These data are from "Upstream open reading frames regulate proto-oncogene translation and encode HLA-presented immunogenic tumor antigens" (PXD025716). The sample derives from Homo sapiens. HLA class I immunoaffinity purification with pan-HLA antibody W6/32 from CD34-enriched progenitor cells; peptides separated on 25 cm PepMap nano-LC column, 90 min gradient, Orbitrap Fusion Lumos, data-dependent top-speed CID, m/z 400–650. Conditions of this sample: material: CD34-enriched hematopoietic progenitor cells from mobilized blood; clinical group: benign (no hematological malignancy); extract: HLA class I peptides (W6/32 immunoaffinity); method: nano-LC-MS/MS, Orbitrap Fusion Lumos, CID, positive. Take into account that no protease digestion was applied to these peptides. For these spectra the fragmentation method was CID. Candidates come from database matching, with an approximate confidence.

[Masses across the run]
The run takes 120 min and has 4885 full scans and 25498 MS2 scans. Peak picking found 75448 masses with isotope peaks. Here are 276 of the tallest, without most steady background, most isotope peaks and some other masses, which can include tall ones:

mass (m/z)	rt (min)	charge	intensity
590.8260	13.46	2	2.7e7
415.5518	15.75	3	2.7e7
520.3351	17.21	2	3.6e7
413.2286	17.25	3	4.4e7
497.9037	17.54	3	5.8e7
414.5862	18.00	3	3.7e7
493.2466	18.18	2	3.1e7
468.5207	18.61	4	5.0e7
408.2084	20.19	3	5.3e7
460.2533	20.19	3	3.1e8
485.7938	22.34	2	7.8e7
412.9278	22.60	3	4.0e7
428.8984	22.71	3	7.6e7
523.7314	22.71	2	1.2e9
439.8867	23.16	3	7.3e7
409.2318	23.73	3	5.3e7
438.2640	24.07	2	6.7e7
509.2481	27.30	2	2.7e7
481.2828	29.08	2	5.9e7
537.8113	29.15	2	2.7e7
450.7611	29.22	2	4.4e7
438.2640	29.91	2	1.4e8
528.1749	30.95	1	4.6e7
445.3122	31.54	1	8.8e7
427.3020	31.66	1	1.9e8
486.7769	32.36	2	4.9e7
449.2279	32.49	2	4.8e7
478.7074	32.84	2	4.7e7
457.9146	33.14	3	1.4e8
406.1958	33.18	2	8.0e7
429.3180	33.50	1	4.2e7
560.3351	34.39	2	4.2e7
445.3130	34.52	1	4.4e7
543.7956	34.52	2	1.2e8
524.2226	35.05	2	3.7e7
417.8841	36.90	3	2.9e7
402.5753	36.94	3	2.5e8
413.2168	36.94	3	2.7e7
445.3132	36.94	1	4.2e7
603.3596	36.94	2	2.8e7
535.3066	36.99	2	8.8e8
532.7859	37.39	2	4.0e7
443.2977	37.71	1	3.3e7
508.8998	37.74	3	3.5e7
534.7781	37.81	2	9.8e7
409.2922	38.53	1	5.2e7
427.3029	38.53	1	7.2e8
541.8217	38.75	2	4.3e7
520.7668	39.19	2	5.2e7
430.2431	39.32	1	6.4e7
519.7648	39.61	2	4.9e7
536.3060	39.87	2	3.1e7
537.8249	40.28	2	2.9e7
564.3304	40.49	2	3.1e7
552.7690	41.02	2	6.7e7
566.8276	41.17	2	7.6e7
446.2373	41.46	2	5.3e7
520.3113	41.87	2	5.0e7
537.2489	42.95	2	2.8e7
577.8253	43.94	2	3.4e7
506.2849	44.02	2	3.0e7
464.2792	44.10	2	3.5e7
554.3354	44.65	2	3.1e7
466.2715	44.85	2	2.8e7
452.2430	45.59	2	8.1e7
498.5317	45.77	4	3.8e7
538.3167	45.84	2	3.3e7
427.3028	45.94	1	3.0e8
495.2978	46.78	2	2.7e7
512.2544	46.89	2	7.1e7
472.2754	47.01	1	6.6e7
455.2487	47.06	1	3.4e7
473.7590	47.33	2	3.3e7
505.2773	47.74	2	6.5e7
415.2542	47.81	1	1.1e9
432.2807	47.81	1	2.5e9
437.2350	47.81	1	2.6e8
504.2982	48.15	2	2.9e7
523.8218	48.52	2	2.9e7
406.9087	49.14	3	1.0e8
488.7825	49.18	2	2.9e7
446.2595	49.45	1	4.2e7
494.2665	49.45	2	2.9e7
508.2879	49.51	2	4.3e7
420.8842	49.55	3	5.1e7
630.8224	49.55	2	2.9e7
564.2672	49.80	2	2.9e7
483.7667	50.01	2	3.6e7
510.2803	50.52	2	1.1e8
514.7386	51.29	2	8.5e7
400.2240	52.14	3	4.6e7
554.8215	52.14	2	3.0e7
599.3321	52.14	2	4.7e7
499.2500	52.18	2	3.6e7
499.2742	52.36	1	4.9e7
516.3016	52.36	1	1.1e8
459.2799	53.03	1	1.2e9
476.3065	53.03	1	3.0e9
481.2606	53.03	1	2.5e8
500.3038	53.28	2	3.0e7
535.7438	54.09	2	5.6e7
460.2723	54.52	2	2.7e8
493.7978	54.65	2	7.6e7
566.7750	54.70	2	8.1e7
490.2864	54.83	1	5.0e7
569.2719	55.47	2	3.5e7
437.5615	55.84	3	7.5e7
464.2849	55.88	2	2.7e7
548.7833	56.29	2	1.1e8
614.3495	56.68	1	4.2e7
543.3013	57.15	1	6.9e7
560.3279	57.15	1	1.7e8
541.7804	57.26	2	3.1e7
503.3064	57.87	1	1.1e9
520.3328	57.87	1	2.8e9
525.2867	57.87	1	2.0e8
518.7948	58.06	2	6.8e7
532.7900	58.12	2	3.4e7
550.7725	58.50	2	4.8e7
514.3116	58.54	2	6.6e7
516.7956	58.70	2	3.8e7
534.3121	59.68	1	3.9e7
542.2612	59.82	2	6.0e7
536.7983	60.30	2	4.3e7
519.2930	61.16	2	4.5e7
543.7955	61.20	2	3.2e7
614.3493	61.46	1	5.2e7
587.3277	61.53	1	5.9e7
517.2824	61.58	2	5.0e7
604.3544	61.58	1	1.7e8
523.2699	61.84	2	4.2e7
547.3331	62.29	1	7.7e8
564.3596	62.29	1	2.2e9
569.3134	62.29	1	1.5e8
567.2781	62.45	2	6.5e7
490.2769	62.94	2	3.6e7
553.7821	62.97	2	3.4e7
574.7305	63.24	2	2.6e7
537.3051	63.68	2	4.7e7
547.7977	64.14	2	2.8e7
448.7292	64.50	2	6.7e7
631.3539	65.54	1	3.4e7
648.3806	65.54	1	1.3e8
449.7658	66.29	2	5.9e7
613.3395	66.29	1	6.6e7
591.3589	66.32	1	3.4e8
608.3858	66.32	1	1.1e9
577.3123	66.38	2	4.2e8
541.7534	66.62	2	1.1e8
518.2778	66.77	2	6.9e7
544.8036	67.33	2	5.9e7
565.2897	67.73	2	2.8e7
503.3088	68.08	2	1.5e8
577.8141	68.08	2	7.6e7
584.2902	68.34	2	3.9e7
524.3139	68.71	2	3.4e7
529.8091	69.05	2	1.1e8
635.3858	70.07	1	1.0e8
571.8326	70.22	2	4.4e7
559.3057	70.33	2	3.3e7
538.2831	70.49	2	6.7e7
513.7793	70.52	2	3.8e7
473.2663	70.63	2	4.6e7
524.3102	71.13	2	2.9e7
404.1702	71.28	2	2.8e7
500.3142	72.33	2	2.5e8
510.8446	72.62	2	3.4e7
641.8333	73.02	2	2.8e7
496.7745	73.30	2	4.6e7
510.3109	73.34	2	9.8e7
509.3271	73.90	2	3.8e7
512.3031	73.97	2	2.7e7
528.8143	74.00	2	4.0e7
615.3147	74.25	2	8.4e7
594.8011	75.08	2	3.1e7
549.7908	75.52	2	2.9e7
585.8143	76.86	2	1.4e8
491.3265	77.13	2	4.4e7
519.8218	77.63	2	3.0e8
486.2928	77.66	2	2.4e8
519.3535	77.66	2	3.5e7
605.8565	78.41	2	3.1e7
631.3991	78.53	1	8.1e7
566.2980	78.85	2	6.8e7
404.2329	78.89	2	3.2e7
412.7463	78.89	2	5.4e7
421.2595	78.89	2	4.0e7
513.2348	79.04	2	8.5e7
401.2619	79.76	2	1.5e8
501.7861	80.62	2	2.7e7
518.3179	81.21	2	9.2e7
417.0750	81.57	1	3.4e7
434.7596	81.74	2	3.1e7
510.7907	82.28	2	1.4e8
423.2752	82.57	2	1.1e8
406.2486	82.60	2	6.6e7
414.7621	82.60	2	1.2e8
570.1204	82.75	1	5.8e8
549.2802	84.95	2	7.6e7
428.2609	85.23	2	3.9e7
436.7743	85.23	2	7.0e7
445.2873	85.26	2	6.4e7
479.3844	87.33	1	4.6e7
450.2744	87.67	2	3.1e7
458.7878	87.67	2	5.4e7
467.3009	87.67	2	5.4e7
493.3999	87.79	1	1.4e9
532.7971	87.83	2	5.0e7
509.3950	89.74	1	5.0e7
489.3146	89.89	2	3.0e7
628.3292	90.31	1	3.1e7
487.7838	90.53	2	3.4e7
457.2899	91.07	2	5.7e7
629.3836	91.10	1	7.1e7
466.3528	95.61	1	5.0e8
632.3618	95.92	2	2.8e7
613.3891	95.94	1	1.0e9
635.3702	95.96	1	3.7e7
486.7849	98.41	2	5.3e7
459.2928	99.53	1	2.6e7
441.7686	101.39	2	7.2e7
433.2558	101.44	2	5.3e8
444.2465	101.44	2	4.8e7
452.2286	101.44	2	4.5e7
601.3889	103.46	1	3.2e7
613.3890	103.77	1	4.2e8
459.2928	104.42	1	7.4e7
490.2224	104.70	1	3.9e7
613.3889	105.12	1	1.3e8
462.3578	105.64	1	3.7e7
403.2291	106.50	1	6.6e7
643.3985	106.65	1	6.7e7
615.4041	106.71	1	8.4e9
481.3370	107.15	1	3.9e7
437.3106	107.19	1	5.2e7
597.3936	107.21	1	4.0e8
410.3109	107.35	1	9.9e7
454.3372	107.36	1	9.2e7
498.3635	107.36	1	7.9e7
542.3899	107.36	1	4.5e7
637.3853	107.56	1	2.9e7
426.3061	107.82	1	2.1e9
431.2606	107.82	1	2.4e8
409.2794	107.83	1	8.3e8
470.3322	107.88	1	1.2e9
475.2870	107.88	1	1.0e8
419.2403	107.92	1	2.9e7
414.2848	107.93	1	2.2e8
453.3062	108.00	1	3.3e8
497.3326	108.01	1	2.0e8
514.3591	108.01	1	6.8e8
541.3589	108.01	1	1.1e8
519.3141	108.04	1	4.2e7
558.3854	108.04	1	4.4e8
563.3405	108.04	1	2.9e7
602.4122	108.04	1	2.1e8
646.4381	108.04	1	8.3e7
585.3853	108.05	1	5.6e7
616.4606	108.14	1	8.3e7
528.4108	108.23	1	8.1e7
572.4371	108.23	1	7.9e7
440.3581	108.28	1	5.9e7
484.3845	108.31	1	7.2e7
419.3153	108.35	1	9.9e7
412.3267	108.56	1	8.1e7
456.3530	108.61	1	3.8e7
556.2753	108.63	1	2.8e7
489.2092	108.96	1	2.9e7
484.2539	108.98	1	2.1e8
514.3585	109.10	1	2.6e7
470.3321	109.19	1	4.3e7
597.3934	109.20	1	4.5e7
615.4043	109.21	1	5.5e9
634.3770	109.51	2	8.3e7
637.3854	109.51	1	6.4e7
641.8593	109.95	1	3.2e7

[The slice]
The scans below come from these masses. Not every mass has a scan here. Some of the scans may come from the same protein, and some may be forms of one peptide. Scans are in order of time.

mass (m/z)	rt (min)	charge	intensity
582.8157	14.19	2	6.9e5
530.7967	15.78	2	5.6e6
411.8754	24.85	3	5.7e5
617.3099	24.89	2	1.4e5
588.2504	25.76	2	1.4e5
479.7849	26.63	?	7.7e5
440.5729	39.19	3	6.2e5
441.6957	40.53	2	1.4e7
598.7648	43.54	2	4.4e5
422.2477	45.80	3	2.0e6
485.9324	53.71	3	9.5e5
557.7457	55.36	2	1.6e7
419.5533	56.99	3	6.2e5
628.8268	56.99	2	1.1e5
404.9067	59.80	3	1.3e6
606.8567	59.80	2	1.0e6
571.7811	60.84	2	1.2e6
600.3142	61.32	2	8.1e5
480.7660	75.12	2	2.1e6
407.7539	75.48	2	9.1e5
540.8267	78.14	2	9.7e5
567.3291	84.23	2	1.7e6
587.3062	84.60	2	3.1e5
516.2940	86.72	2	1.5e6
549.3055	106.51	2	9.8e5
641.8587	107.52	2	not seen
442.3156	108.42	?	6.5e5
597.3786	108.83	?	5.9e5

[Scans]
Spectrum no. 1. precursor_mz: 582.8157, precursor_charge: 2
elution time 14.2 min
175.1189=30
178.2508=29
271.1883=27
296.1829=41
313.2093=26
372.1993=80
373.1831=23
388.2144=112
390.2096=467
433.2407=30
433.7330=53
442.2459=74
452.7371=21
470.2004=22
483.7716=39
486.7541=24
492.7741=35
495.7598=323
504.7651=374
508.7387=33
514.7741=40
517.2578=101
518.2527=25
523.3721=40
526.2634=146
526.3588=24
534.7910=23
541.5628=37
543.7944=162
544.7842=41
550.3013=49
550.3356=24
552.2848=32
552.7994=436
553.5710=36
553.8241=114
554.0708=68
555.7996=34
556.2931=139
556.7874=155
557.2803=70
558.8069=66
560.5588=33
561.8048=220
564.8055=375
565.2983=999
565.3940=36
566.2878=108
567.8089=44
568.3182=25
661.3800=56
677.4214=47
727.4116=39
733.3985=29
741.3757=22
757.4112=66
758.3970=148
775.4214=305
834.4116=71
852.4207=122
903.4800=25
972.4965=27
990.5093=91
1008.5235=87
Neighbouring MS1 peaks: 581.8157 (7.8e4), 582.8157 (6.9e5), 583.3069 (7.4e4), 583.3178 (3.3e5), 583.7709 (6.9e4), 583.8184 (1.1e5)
Best candidate: RRFISDQSR
Match confidence: 99%
Peak assignments: y1 at 175.1189 | y3 at 390.2096 | y7 at 852.4207 | y8 at 1008.5235 | y8 2+ at 504.7651 | b2 at 313.2093 | b6 at 775.4214 | b6 2+ at 388.2144 | b7 at 903.4800 | b8 at 990.5093 | b8 2+ at 495.7598 | y3-H2O at 372.1993 | y3-NH3 at 373.1831 | y7-H2O at 834.4116 | b2-NH3 at 296.1829 | b6-H2O at 757.4112 | b6-NH3 at 758.3970 | b8-H2O at 972.4965 | b8-H2O 2+ at 486.7541

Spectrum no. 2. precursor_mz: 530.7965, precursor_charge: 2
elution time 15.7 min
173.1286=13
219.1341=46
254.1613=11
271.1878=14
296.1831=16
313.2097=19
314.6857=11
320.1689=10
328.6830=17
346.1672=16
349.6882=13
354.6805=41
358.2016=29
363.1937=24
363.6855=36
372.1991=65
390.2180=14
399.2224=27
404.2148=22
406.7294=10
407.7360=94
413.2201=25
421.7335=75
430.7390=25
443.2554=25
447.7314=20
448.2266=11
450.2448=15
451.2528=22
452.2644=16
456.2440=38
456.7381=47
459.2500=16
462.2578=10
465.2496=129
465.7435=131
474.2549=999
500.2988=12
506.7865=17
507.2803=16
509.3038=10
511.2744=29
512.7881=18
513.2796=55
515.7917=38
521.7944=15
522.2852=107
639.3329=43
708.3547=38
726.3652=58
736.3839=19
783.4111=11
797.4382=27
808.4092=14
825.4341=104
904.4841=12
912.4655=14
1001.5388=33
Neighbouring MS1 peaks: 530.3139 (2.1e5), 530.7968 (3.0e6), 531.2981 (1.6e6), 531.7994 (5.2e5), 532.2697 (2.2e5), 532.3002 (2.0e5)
Best candidate: RRSQQSVSL
Match confidence: 95%
Peak assignments: y2 at 219.1341 | y8 at 904.4841 | b2 at 313.2097 | b5 2+ at 328.6830 | b6 2+ at 372.1991 | b7 2+ at 421.7335 | b8 2+ at 465.2496 | b2-NH3 at 296.1831 | b4-NH3 at 511.2744 | b5-NH3 at 639.3329 | b5-NH3 2+ at 320.1689 | b6-NH3 at 726.3652 | b6-H2O 2+ at 363.1937 | b6-NH3 2+ at 363.6855 | b7-NH3 at 825.4341 | b7-NH3 2+ at 413.2201 | b8-NH3 at 912.4655 | b8-H2O 2+ at 456.2440 | b8-NH3 2+ at 456.7381 | p-H2O 2+ at 521.7944 | p-NH3 2+ at 522.2852

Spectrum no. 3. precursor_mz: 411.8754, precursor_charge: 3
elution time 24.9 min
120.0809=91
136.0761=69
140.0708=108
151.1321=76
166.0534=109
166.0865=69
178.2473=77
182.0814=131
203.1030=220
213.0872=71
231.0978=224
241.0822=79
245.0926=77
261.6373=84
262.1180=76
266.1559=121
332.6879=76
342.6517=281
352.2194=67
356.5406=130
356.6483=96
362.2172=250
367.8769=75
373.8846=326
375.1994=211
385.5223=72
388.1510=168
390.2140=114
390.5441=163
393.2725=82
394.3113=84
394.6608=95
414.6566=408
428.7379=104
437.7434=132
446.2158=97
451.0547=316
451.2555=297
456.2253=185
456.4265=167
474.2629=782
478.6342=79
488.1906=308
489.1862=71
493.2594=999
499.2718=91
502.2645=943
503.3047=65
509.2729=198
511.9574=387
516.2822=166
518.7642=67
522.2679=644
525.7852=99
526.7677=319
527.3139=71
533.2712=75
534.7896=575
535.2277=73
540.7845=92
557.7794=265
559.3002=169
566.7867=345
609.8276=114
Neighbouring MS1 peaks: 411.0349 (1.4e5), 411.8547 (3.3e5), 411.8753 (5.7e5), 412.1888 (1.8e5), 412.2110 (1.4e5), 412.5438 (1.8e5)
Best candidate: TEEEKNIKWG
Match confidence: 99%
Peak assignments: y2 at 262.1180 | y3 at 390.2140 | y7 2+ at 437.7434 | y8 2+ at 502.2645 | y9 2+ at 566.7867 | b2 at 231.0978 | b4 at 489.1862 | y7-H2O 2+ at 428.7379 | y8-H2O 2+ at 493.2594 | y9-H2O 2+ at 557.7794 | b2-H2O at 213.0872 | a2 at 203.1030

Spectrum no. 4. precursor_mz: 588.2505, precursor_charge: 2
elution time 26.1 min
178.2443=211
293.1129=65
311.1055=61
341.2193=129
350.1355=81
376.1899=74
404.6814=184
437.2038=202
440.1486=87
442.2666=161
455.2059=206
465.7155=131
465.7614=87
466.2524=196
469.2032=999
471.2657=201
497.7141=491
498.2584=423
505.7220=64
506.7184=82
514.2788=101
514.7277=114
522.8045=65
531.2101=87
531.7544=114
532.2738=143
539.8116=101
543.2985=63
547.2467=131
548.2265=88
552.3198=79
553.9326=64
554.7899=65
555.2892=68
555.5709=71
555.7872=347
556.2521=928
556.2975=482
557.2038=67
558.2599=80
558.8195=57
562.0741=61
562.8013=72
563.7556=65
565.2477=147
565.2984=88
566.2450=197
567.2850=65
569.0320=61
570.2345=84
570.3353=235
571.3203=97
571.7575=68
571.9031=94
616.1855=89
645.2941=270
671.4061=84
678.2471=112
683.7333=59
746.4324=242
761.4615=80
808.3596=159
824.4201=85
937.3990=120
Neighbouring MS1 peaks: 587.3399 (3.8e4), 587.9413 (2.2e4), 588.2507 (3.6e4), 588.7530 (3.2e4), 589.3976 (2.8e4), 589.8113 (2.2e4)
Best candidate: GRFHM(ox)YEGY
Match confidence: 99%
Peak assignments: y4 at 531.2101 | y5 at 678.2471 | b4 at 498.2584 | b5 at 645.2941 | b6 at 808.3596 | b6 2+ at 404.6814 | b7 at 937.3990 | b7 2+ at 469.2032 | b8 2+ at 497.7141 | y3-H2O at 350.1355 | p-CH4SO 2+ at 556.2521 | int M(ox)YE at 440.1486

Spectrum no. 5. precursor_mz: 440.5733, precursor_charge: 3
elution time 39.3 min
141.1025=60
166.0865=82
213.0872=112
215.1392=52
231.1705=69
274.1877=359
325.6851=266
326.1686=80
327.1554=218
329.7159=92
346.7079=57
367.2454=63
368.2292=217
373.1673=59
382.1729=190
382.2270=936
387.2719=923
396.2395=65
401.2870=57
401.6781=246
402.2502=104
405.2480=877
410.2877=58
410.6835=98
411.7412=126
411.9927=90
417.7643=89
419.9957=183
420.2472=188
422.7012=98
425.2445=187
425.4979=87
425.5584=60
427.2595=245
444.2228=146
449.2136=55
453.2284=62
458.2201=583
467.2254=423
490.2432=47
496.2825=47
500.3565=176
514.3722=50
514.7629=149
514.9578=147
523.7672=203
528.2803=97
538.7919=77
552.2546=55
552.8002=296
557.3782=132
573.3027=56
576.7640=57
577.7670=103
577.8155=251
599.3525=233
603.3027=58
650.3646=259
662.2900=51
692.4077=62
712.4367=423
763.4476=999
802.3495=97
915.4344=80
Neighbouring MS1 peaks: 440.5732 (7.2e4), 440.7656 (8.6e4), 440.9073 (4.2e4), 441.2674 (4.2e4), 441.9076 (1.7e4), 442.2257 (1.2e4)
Best candidate: GRFEGDTGLIVR
Match confidence: 99%
Peak assignments: y2 at 274.1877 | y3 at 387.2719 | y4 at 500.3565 | y5 at 557.3782 | y6 2+ at 329.7159 | b4 at 490.2432 | b6 at 662.2900 | b7 2+ at 382.1729 | b8 2+ at 410.6835 | b9 2+ at 467.2254 | b10 2+ at 523.7672 | b11 2+ at 573.3027 | b7-H2O 2+ at 373.1673 | b8-H2O at 802.3495 | b8-H2O 2+ at 401.6781 | b9-H2O at 915.4344 | b9-H2O 2+ at 458.2201 | b10-H2O 2+ at 514.7629

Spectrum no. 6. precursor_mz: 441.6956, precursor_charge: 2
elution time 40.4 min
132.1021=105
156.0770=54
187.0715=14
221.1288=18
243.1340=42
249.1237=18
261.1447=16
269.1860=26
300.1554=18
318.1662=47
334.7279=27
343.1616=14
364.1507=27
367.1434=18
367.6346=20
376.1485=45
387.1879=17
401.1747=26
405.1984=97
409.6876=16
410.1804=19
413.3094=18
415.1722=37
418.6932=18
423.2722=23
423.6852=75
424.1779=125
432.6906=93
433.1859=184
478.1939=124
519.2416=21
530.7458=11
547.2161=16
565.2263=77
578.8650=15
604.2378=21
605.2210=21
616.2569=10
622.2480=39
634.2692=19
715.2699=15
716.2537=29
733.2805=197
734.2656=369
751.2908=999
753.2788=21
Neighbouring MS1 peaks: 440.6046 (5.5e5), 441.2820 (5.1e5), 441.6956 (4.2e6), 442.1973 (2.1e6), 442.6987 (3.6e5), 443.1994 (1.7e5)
Best candidate: TFDNSGEL
Match confidence: 99%
Peak assignments: y1 at 132.1021 | y2 at 261.1447 | y3 at 318.1662 | y4 at 405.1984 | y5 at 519.2416 | y6 at 634.2692 | b2 at 249.1237 | b3 at 364.1507 | b4 at 478.1939 | b5 at 565.2263 | b6 at 622.2480 | b7 at 751.2908 | y2-H2O at 243.1340 | y3-H2O at 300.1554 | y4-H2O at 387.1879 | y6-H2O at 616.2569 | b5-H2O at 547.2161 | b6-H2O at 604.2378 | b6-NH3 at 605.2210 | b7-H2O at 733.2805 | b7-NH3 at 734.2656 | a2 at 221.1288 | p-H2O 2+ at 432.6906 | p-NH3 2+ at 433.1859 | int GE at 187.0715

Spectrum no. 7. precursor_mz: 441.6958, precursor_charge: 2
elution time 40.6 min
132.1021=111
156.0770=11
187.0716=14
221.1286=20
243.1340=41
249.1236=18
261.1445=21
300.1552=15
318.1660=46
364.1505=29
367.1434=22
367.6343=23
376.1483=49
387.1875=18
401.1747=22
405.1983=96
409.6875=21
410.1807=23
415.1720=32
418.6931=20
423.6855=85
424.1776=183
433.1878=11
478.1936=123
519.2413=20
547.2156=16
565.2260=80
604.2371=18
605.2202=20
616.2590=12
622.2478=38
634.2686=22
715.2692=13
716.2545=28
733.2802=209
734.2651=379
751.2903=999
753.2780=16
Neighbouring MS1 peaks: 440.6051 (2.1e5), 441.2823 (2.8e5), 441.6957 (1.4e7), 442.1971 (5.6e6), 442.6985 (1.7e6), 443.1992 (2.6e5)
The same precursor as scan 6 and at about the same time. Recurring here: scan 6's b6, b7, y1, y2, y3, y4, y5 and y6.
Best candidate: TFDNSGEL
Match confidence: 99%
Peak assignments: y1 at 132.1021 | y2 at 261.1445 | y3 at 318.1660 | y4 at 405.1983 | y5 at 519.2413 | y6 at 634.2686 | b2 at 249.1236 | b3 at 364.1505 | b4 at 478.1936 | b5 at 565.2260 | b6 at 622.2478 | b7 at 751.2903 | y2-H2O at 243.1340 | y3-H2O at 300.1552 | y4-H2O at 387.1875 | y6-H2O at 616.2590 | b5-H2O at 547.2156 | b6-H2O at 604.2371 | b6-NH3 at 605.2202 | b7-H2O at 733.2802 | b7-NH3 at 734.2651 | a2 at 221.1286 | int GE at 187.0716

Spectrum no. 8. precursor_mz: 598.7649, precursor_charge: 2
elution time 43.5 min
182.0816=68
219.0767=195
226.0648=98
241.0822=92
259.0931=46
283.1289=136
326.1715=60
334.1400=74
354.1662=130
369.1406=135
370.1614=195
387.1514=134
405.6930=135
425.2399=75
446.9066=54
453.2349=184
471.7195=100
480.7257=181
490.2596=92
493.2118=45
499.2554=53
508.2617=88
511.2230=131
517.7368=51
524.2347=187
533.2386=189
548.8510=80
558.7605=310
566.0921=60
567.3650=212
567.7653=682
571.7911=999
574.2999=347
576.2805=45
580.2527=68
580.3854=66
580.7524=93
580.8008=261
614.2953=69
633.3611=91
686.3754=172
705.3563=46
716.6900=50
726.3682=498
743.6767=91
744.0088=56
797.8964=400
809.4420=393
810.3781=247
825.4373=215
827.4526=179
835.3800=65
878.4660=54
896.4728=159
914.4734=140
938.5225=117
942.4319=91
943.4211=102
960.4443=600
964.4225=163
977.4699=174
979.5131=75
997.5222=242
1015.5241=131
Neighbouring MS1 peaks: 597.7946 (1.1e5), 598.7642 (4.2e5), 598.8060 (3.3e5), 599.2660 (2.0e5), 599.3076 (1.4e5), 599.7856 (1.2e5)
Best candidate: no confident match
Some peaks fit a peptide that may have been co-isolated: EEIVKEVSTY (2+, m/z 598.81): y1 at 182.0816 | b2 at 259.0931 | y2 at 283.1289 | y3 at 370.1614 | y6 at 726.3682 | y7 at 825.4373 | b7 at 827.4526 | y8 at 938.5225 | b9 at 1015.5241

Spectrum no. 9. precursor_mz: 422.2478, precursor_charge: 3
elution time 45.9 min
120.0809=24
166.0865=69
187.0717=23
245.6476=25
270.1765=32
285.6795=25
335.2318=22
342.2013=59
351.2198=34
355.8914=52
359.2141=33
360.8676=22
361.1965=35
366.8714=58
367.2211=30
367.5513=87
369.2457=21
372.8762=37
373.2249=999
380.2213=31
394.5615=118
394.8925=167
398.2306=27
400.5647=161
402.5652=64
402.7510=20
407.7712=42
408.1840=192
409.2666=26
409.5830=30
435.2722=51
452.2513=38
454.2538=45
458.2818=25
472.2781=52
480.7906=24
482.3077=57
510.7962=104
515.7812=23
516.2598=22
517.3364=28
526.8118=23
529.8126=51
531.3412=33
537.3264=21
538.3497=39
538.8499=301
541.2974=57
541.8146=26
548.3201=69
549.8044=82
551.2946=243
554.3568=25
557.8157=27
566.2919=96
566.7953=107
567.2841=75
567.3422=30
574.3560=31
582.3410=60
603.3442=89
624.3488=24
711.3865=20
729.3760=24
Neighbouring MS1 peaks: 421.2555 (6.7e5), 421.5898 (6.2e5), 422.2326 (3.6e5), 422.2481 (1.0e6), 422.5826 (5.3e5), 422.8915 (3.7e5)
Best candidate: RRLQEFLRF
Match confidence: 90%
Peak assignments: y1 at 166.0865 | y3 at 435.2722 | y4 at 582.3410 | y5 at 711.3865 | b4 at 554.3568 | b5 2+ at 342.2013 | b7 2+ at 472.2781 | b3-NH3 at 409.2666 | b4-NH3 at 537.3264 | b8-NH3 2+ at 541.8146 | F immonium at 120.0809

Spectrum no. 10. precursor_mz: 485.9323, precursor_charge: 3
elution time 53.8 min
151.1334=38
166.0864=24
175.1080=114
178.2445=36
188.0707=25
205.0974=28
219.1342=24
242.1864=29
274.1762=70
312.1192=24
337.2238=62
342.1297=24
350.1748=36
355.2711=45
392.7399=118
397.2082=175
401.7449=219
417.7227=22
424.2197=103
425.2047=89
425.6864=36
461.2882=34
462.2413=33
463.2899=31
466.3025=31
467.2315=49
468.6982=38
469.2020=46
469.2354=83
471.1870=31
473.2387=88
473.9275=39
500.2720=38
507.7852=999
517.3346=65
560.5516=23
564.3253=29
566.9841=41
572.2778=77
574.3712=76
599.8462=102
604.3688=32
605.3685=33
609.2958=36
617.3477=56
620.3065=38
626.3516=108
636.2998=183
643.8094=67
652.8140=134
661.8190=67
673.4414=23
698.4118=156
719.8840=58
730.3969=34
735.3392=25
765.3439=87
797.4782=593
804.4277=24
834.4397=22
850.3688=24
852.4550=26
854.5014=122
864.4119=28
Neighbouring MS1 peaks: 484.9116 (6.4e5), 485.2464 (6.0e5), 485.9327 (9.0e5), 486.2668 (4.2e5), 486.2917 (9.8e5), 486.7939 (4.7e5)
Best candidate: QEAIPDEVIKKW
Match confidence: 99%
Peak assignments: y1 at 205.0974 | y3 at 461.2882 | y4 at 574.3712 | y5 at 673.4414 | y5 2+ at 337.2238 | y6 2+ at 401.7449 | y8 2+ at 507.7852 | y9 2+ at 564.3253 | y10 2+ at 599.8462 | b11 2+ at 626.3516 | y6-H2O 2+ at 392.7399 | b3-NH3 at 312.1192 | b4-H2O at 424.2197 | b4-NH3 at 425.2047 | b6-H2O at 636.2998 | b7-H2O at 765.3439 | b8-H2O at 864.4119 | b11-H2O 2+ at 617.3477 | int PDE at 342.1297 | int AIPD at 397.2082
Probable second peptide in the scan: KILEDVVGV (2+, m/z 486.29): y2 at 175.1080 | b2 at 242.1864 | y3 at 274.1762 | b3 at 355.2711 | b6 at 698.4118 | y7 at 730.3969 | b7 at 797.4782 | b8 at 854.5014

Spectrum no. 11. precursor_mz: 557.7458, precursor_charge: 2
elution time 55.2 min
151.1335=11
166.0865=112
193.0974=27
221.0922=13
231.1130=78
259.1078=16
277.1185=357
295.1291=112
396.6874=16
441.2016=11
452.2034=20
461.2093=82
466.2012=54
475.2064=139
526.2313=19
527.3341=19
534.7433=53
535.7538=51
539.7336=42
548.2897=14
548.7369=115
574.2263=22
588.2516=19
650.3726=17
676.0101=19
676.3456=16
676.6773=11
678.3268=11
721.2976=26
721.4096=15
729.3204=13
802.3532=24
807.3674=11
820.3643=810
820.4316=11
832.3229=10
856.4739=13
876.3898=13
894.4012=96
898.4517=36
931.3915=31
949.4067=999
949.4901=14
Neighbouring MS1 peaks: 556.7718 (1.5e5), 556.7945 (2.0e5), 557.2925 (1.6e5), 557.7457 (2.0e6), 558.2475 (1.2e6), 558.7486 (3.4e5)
Best candidate: GYSEHFVEF
Match confidence: 99%
Peak assignments: y1 at 166.0865 | y2 at 295.1291 | y5 at 678.3268 | y6 at 807.3674 | y7 at 894.4012 | b2 at 221.0922 | b5 at 574.2263 | b6 at 721.2976 | b7 at 820.3643 | b8 at 949.4067 | b8 2+ at 475.2064 | y2-H2O at 277.1185 | y7-H2O at 876.3898 | b7-H2O at 802.3532 | b8-H2O at 931.3915 | b8-H2O 2+ at 466.2012 | a2 at 193.0974 | p-H2O 2+ at 548.7369

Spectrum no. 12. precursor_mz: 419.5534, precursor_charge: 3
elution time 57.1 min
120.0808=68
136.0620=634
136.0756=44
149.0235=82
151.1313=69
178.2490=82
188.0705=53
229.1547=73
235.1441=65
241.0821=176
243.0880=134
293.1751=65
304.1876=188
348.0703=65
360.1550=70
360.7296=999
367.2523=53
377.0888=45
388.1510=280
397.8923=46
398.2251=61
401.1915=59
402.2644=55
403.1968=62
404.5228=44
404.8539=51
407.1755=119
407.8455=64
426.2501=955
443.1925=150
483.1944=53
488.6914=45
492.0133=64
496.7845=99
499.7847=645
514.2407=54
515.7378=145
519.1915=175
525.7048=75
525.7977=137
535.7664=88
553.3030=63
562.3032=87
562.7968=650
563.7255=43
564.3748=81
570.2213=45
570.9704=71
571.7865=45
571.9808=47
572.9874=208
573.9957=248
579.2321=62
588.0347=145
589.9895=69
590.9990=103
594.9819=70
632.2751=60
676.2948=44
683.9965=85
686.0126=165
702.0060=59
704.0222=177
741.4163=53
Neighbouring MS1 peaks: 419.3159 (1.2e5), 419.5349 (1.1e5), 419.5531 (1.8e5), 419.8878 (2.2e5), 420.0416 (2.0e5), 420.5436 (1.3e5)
Best candidate: EEFMLRRYL
Match confidence: 99%
Peak assignments: y4 2+ at 304.1876 | y5 2+ at 360.7296 | y6 2+ at 426.2501 | y7 2+ at 499.7847 | b2-H2O at 241.0821 | b3-H2O at 388.1510 | b4-H2O at 519.1915 | b5-H2O at 632.2751 | F immonium at 120.0808 | Y immonium at 136.0756

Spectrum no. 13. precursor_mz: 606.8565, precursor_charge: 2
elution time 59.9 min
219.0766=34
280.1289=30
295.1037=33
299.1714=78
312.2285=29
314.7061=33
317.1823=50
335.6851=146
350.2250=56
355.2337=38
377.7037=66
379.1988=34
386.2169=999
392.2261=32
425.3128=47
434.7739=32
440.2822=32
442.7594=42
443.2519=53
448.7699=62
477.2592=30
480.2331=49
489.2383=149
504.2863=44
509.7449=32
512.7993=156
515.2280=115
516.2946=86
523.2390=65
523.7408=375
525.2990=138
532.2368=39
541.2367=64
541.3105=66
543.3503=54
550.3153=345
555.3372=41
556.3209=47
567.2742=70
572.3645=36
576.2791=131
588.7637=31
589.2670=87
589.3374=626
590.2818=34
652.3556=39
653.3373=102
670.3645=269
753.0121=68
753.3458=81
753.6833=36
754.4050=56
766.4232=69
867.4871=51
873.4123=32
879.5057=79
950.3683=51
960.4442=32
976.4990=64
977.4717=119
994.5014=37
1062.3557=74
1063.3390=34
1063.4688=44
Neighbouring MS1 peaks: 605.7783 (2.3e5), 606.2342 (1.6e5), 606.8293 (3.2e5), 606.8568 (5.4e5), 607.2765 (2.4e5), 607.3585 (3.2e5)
Best candidate: RRLEDLIQGL
Match confidence: 95%
Peak assignments: y3 at 317.1823 | y5 at 543.3503 | b4 at 555.3372 | b5 at 670.3645 | b5 2+ at 335.6851 | b6 2+ at 392.2261 | b7 2+ at 448.7699 | b8 2+ at 512.7993 | b9 2+ at 541.3105 | y3-H2O at 299.1714 | b5-H2O at 652.3556 | b5-NH3 at 653.3373 | b6-NH3 at 766.4232 | b7-NH3 at 879.5057 | b8-NH3 2+ at 504.2863

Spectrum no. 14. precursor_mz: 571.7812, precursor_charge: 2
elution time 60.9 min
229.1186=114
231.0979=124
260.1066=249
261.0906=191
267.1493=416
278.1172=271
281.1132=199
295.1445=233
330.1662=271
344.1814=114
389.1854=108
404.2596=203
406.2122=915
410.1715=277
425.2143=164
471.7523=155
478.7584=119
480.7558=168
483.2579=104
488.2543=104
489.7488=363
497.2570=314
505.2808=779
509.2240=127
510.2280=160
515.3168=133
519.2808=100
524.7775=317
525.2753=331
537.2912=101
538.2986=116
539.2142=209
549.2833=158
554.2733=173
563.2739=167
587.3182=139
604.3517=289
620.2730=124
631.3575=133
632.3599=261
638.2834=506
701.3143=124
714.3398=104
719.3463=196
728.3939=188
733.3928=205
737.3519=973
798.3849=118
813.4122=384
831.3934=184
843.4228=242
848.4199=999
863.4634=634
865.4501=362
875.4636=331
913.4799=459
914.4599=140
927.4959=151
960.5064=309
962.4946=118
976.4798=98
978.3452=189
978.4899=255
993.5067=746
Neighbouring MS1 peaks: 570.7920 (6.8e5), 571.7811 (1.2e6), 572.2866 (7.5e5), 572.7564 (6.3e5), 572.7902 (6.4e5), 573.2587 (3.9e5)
Best candidate: FFDEVVKQM
Match confidence: 99%
Peak assignments: y2 at 278.1172 | y3 at 406.2122 | y4 at 505.2808 | y5 at 604.3517 | y6 at 733.3928 | y7 at 848.4199 | b2 at 295.1445 | b3 at 410.1715 | b4 at 539.2142 | b5 at 638.2834 | b6 at 737.3519 | b7 at 865.4501 | b8 at 993.5067 | b8 2+ at 497.2570 | y2-H2O at 260.1066 | y2-NH3 at 261.0906 | y3-NH3 at 389.1854 | y4-NH3 at 488.2543 | y5-NH3 at 587.3182 | y7-NH3 at 831.3934 | b5-H2O at 620.2730 | b6-H2O at 719.3463 | b8-NH3 at 976.4798 | a2 at 267.1493 | p-NH3 2+ at 563.2739 | int EV at 229.1186

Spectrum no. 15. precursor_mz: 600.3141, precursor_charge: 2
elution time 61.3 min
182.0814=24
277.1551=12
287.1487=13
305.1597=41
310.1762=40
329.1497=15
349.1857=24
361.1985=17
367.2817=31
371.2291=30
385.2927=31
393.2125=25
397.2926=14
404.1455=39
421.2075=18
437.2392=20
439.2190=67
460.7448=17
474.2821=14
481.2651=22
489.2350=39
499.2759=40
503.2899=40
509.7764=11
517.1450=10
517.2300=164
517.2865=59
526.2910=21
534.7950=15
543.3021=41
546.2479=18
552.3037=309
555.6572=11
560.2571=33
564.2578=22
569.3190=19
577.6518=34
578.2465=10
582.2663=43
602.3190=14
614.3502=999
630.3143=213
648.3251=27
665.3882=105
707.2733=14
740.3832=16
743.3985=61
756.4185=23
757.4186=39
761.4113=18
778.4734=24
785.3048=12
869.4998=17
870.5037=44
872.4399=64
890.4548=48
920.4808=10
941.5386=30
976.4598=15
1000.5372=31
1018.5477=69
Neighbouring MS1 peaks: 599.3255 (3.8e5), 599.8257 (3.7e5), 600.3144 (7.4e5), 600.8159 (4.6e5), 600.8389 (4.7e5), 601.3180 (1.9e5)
Best candidate: EEYLILEKY
Match confidence: 99%
Peak assignments: y1 at 182.0814 | y2 at 310.1762 | y3 at 439.2190 | y4 at 552.3037 | y5 at 665.3882 | y6 at 778.4734 | y7 at 941.5386 | b5 at 648.3251 | b6 at 761.4113 | b7 at 890.4548 | b8 at 1018.5477 | b8 2+ at 509.7764 | y3-H2O at 421.2075 | b3-H2O at 404.1455 | b4-H2O at 517.2300 | b5-H2O at 630.3143 | b6-H2O at 743.3985 | b7-H2O at 872.4399 | b8-H2O at 1000.5372 | int YL at 277.1551 | int LEK at 371.2291

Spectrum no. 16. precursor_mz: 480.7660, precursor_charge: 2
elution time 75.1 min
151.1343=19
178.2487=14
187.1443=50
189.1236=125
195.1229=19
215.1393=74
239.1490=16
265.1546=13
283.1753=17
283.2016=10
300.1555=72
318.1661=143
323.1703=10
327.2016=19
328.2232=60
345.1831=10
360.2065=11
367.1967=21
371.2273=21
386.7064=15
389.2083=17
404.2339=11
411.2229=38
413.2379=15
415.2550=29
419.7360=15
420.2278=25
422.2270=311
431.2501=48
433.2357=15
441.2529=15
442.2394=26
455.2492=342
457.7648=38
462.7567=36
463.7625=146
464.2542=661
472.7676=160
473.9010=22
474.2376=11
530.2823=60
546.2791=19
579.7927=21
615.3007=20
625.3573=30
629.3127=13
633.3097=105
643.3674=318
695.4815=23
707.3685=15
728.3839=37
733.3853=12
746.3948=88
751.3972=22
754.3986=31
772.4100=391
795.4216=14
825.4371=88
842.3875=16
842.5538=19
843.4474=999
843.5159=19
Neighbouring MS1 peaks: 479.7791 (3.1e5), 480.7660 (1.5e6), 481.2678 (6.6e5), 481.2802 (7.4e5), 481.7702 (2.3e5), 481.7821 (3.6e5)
Best candidate: TLISDIEAV
Match confidence: 99%
Peak assignments: y2 at 189.1236 | y3 at 318.1661 | y4 at 431.2501 | y5 at 546.2791 | y6 at 633.3097 | y7 at 746.3948 | b2 at 215.1393 | b3 at 328.2232 | b4 at 415.2550 | b5 at 530.2823 | b6 at 643.3674 | b7 at 772.4100 | b8 at 843.4474 | y3-H2O at 300.1555 | y4-H2O at 413.2379 | y6-H2O at 615.3007 | y7-H2O at 728.3839 | b6-H2O at 625.3573 | b7-H2O at 754.3986 | b8-H2O at 825.4371 | a2 at 187.1443

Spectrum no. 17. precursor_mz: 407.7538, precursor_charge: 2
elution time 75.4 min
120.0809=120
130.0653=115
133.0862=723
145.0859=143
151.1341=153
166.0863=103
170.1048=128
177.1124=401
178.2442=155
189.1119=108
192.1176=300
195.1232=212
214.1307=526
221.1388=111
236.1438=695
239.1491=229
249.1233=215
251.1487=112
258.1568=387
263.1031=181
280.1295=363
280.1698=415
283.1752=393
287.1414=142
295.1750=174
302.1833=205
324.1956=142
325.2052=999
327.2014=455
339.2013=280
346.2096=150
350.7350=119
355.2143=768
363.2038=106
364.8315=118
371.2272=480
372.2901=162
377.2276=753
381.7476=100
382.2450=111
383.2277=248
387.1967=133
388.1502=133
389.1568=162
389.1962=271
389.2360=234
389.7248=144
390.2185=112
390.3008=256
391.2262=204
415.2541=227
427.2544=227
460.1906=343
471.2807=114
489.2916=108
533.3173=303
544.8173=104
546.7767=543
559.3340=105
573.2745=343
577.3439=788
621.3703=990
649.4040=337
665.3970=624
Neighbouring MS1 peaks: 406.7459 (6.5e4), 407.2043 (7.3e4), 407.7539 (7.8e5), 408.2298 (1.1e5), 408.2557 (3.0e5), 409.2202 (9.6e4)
Best candidate: no peptide assigned

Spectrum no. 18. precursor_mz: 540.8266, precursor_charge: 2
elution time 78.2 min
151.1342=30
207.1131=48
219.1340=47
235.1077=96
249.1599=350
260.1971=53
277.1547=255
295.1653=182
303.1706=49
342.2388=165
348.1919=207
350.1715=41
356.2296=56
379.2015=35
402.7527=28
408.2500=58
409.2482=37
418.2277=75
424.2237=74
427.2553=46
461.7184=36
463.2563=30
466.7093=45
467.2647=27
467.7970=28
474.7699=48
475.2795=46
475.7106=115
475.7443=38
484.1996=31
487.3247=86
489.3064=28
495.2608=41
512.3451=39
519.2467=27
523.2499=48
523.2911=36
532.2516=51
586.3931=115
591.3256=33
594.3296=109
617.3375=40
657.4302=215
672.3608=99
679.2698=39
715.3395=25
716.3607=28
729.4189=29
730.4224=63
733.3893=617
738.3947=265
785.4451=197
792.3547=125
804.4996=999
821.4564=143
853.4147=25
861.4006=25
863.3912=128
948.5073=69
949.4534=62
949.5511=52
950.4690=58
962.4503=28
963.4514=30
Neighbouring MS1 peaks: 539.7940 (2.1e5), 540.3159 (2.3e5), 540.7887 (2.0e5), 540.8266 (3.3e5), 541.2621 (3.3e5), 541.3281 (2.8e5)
Best candidate: YLFAVNIKL
Match confidence: 99%
Peak assignments: y2 at 260.1971 | y4 at 487.3247 | y5 at 586.3931 | y6 at 657.4302 | y7 at 804.4996 | y7 2+ at 402.7527 | b2 at 277.1547 | b3 at 424.2237 | b4 at 495.2608 | b5 at 594.3296 | b7 at 821.4564 | b8 at 949.5511 | b8 2+ at 475.2795 | a2 at 249.1599 | a4 at 467.2647 | int NIK at 356.2296

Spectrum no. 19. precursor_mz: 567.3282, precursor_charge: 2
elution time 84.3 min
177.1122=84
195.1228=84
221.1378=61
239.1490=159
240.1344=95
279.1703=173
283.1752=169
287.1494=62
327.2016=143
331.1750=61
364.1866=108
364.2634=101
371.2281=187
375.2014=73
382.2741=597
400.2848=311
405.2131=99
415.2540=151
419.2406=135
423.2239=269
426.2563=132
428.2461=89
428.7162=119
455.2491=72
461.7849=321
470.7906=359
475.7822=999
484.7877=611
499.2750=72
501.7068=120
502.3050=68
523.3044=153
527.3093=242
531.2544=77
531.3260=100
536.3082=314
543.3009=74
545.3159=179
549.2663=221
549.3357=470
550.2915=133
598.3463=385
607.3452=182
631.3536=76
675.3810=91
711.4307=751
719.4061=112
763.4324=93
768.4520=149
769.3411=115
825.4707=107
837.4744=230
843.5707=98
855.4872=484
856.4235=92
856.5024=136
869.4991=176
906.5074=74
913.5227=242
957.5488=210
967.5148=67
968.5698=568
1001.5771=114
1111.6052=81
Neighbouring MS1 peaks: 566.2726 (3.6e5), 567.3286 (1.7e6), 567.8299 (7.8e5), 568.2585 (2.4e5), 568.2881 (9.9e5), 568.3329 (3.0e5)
Best candidate: ARWLALGSLF
Match confidence: 99%
Peak assignments: y2 at 279.1703 | y4 at 423.2239 | y5 at 536.3082 | y6 at 607.3452 | y8 at 906.5074 | b4 at 527.3093 | b5 at 598.3463 | b6 at 711.4307 | b7 at 768.4520 | b8 at 855.4872 | b8 2+ at 428.2461 | b9 at 968.5698 | b9 2+ at 484.7877 | y4-H2O at 405.2131 | b8-H2O at 837.4744 | b8-H2O 2+ at 419.2406 | b9-H2O 2+ at 475.7822 | int LGSL at 371.2281

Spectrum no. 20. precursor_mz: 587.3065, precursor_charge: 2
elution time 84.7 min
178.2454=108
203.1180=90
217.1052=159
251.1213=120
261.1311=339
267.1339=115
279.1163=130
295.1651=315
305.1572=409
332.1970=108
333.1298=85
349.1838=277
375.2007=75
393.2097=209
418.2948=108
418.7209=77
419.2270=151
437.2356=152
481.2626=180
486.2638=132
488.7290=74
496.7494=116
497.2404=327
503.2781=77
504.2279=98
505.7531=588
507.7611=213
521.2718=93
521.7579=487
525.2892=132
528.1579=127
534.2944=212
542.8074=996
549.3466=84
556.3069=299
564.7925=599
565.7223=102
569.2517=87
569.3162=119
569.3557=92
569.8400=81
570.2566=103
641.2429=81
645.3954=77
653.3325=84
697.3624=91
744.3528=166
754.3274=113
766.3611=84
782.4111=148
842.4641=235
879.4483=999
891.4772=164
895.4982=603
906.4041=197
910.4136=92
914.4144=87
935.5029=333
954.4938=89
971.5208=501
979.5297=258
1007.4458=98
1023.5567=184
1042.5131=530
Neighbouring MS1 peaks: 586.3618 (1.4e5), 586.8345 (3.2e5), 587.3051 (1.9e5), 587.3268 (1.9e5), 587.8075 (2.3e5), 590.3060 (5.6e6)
Best candidate: FMLKDMLYL
Match confidence: 99%
Peak assignments: y2 at 295.1651 | y6 at 782.4111 | y7 at 895.4982 | b2 at 279.1163 | b6 at 766.3611 | b7 at 879.4483 | b8 at 1042.5131 | b8 2+ at 521.7579 | a2 at 251.1213

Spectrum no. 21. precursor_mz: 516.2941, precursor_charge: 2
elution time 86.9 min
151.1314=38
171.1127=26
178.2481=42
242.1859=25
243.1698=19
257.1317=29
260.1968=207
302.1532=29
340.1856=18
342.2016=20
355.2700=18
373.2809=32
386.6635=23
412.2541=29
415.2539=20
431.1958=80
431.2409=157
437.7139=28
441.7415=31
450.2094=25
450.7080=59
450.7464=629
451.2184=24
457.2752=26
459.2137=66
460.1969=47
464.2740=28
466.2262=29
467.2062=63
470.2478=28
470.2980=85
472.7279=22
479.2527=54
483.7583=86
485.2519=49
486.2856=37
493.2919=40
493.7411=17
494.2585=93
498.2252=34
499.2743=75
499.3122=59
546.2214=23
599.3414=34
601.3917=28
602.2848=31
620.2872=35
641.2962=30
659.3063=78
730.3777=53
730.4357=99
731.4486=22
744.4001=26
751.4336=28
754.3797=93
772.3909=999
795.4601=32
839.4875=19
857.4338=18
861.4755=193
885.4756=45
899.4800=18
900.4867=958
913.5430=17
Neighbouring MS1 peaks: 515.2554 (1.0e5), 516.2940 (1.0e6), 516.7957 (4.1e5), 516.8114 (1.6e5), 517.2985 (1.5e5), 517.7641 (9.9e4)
Best candidate: GLMEDLLKL
Match confidence: 99%
Peak assignments: y2 at 260.1968 | y3 at 373.2809 | y5 at 601.3917 | y6 at 730.4357 | y7 at 861.4755 | y7 2+ at 431.2409 | b2 at 171.1127 | b3 at 302.1532 | b4 at 431.1958 | b5 at 546.2214 | b6 at 659.3063 | b7 at 772.3909 | b8 at 900.4867 | b8 2+ at 450.7464 | y2-H2O at 242.1859 | y2-NH3 at 243.1698 | y3-H2O at 355.2700 | b6-H2O at 641.2962 | b7-H2O at 754.3797 | b8-H2O 2+ at 441.7415 | a7 at 744.4001 | int DLL at 342.2016 | int DLLK at 470.2980

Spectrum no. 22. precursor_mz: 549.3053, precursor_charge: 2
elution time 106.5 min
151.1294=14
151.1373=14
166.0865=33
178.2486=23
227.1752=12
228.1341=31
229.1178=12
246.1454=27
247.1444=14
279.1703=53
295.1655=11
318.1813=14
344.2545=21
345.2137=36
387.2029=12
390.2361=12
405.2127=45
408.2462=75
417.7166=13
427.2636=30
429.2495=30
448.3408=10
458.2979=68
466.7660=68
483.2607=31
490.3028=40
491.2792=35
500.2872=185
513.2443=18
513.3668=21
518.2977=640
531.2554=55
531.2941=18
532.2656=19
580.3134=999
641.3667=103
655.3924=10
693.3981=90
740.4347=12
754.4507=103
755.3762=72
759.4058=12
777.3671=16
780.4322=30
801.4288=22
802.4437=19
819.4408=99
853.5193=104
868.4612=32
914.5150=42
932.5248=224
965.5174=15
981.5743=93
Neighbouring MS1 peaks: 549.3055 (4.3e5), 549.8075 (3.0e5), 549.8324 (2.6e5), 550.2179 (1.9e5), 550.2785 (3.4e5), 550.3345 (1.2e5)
Best candidate: VFASLPGFLF
Match confidence: 99%
Peak assignments: y1 at 166.0865 | y2 at 279.1703 | y4 at 483.2607 | y5 at 580.3134 | y6 at 693.3981 | y7 at 780.4322 | b2 at 247.1444 | b3 at 318.1813 | b4 at 405.2127 | b5 at 518.2977 | b8 at 819.4408 | b9 at 932.5248 | b4-H2O at 387.2029 | b5-H2O at 500.2872 | b8-H2O at 801.4288 | b9-H2O at 914.5150 | a5 at 490.3028
Probable second peptide in the scan: ILIDWLVQV (2+, m/z 549.83): b2 at 227.1752 | y2 at 246.1454 | y3 at 345.2137 | y4 at 458.2979 | b5 at 641.3667 | b6 at 754.4507 | y6 at 759.4058 | b7 at 853.5193 | b8 at 981.5743

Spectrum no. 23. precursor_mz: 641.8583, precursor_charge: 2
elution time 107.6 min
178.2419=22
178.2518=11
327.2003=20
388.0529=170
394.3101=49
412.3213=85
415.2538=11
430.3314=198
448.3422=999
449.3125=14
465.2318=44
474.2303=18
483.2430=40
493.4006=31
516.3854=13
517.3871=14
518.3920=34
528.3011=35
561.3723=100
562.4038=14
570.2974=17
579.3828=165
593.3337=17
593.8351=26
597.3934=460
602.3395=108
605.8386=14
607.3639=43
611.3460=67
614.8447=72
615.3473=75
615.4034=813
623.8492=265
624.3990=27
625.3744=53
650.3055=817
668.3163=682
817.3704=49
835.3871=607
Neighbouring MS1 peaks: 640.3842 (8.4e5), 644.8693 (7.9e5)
Best candidate: none found

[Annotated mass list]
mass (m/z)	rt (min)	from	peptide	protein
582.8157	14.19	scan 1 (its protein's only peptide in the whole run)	RRFISDQSR	SPX (rests on one peptide)
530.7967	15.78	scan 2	RRSQQSVSL	AKAP13
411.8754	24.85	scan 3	TEEEKNIKWG	TUFM
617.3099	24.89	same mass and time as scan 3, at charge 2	TEEEKNIKWG	TUFM
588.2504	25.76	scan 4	GRFHM(ox)YEGY	PNP
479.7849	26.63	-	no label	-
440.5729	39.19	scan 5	GRFEGDTGLIVR	SUPT5H
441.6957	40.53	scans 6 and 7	TFDNSGEL	ENDOD1
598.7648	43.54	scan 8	no label	-
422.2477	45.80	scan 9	RRLQEFLRF	CEMIP2
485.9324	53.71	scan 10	QEAIPDEVIKKW	IDE
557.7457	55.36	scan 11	GYSEHFVEF	GMPR2 (or a close relative)
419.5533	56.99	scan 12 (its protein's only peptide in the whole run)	EEFMLRRYL	RNF19B (rests on one peptide)
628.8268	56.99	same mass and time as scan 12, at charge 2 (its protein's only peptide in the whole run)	EEFMLRRYL	RNF19B (rests on one peptide)
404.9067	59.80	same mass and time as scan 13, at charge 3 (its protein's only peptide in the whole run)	RRLEDLIQGL	PEDS1 (rests on one peptide)
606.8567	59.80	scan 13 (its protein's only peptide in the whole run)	RRLEDLIQGL	PEDS1 (rests on one peptide)
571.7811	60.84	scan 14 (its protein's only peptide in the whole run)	FFDEVVKQM	COQ10B (rests on one peptide)
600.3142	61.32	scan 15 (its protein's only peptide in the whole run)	EEYLILEKY	TXK (rests on one peptide)
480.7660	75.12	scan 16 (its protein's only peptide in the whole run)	TLISDIEAV	TSPAN14 (rests on one peptide)
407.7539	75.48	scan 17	no label	-
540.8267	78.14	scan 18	YLFAVNIKL	CMTR1
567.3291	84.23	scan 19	ARWLALGSLF	ENDOD1
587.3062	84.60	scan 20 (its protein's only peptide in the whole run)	FMLKDMLYL	TIGD5 (rests on one peptide)
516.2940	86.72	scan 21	GLMEDLLKL	AHCTF1
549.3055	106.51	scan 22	VFASLPGFLF	CCR4
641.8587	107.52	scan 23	no label	-
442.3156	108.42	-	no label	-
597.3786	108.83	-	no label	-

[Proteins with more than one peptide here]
- Scans 6, 7 and 19: 2 peptides of Endonuclease domain-containing 1 protein (ENDOD1, O94919). These scans cover residues 4-13 and 493-500 of its 500 residues.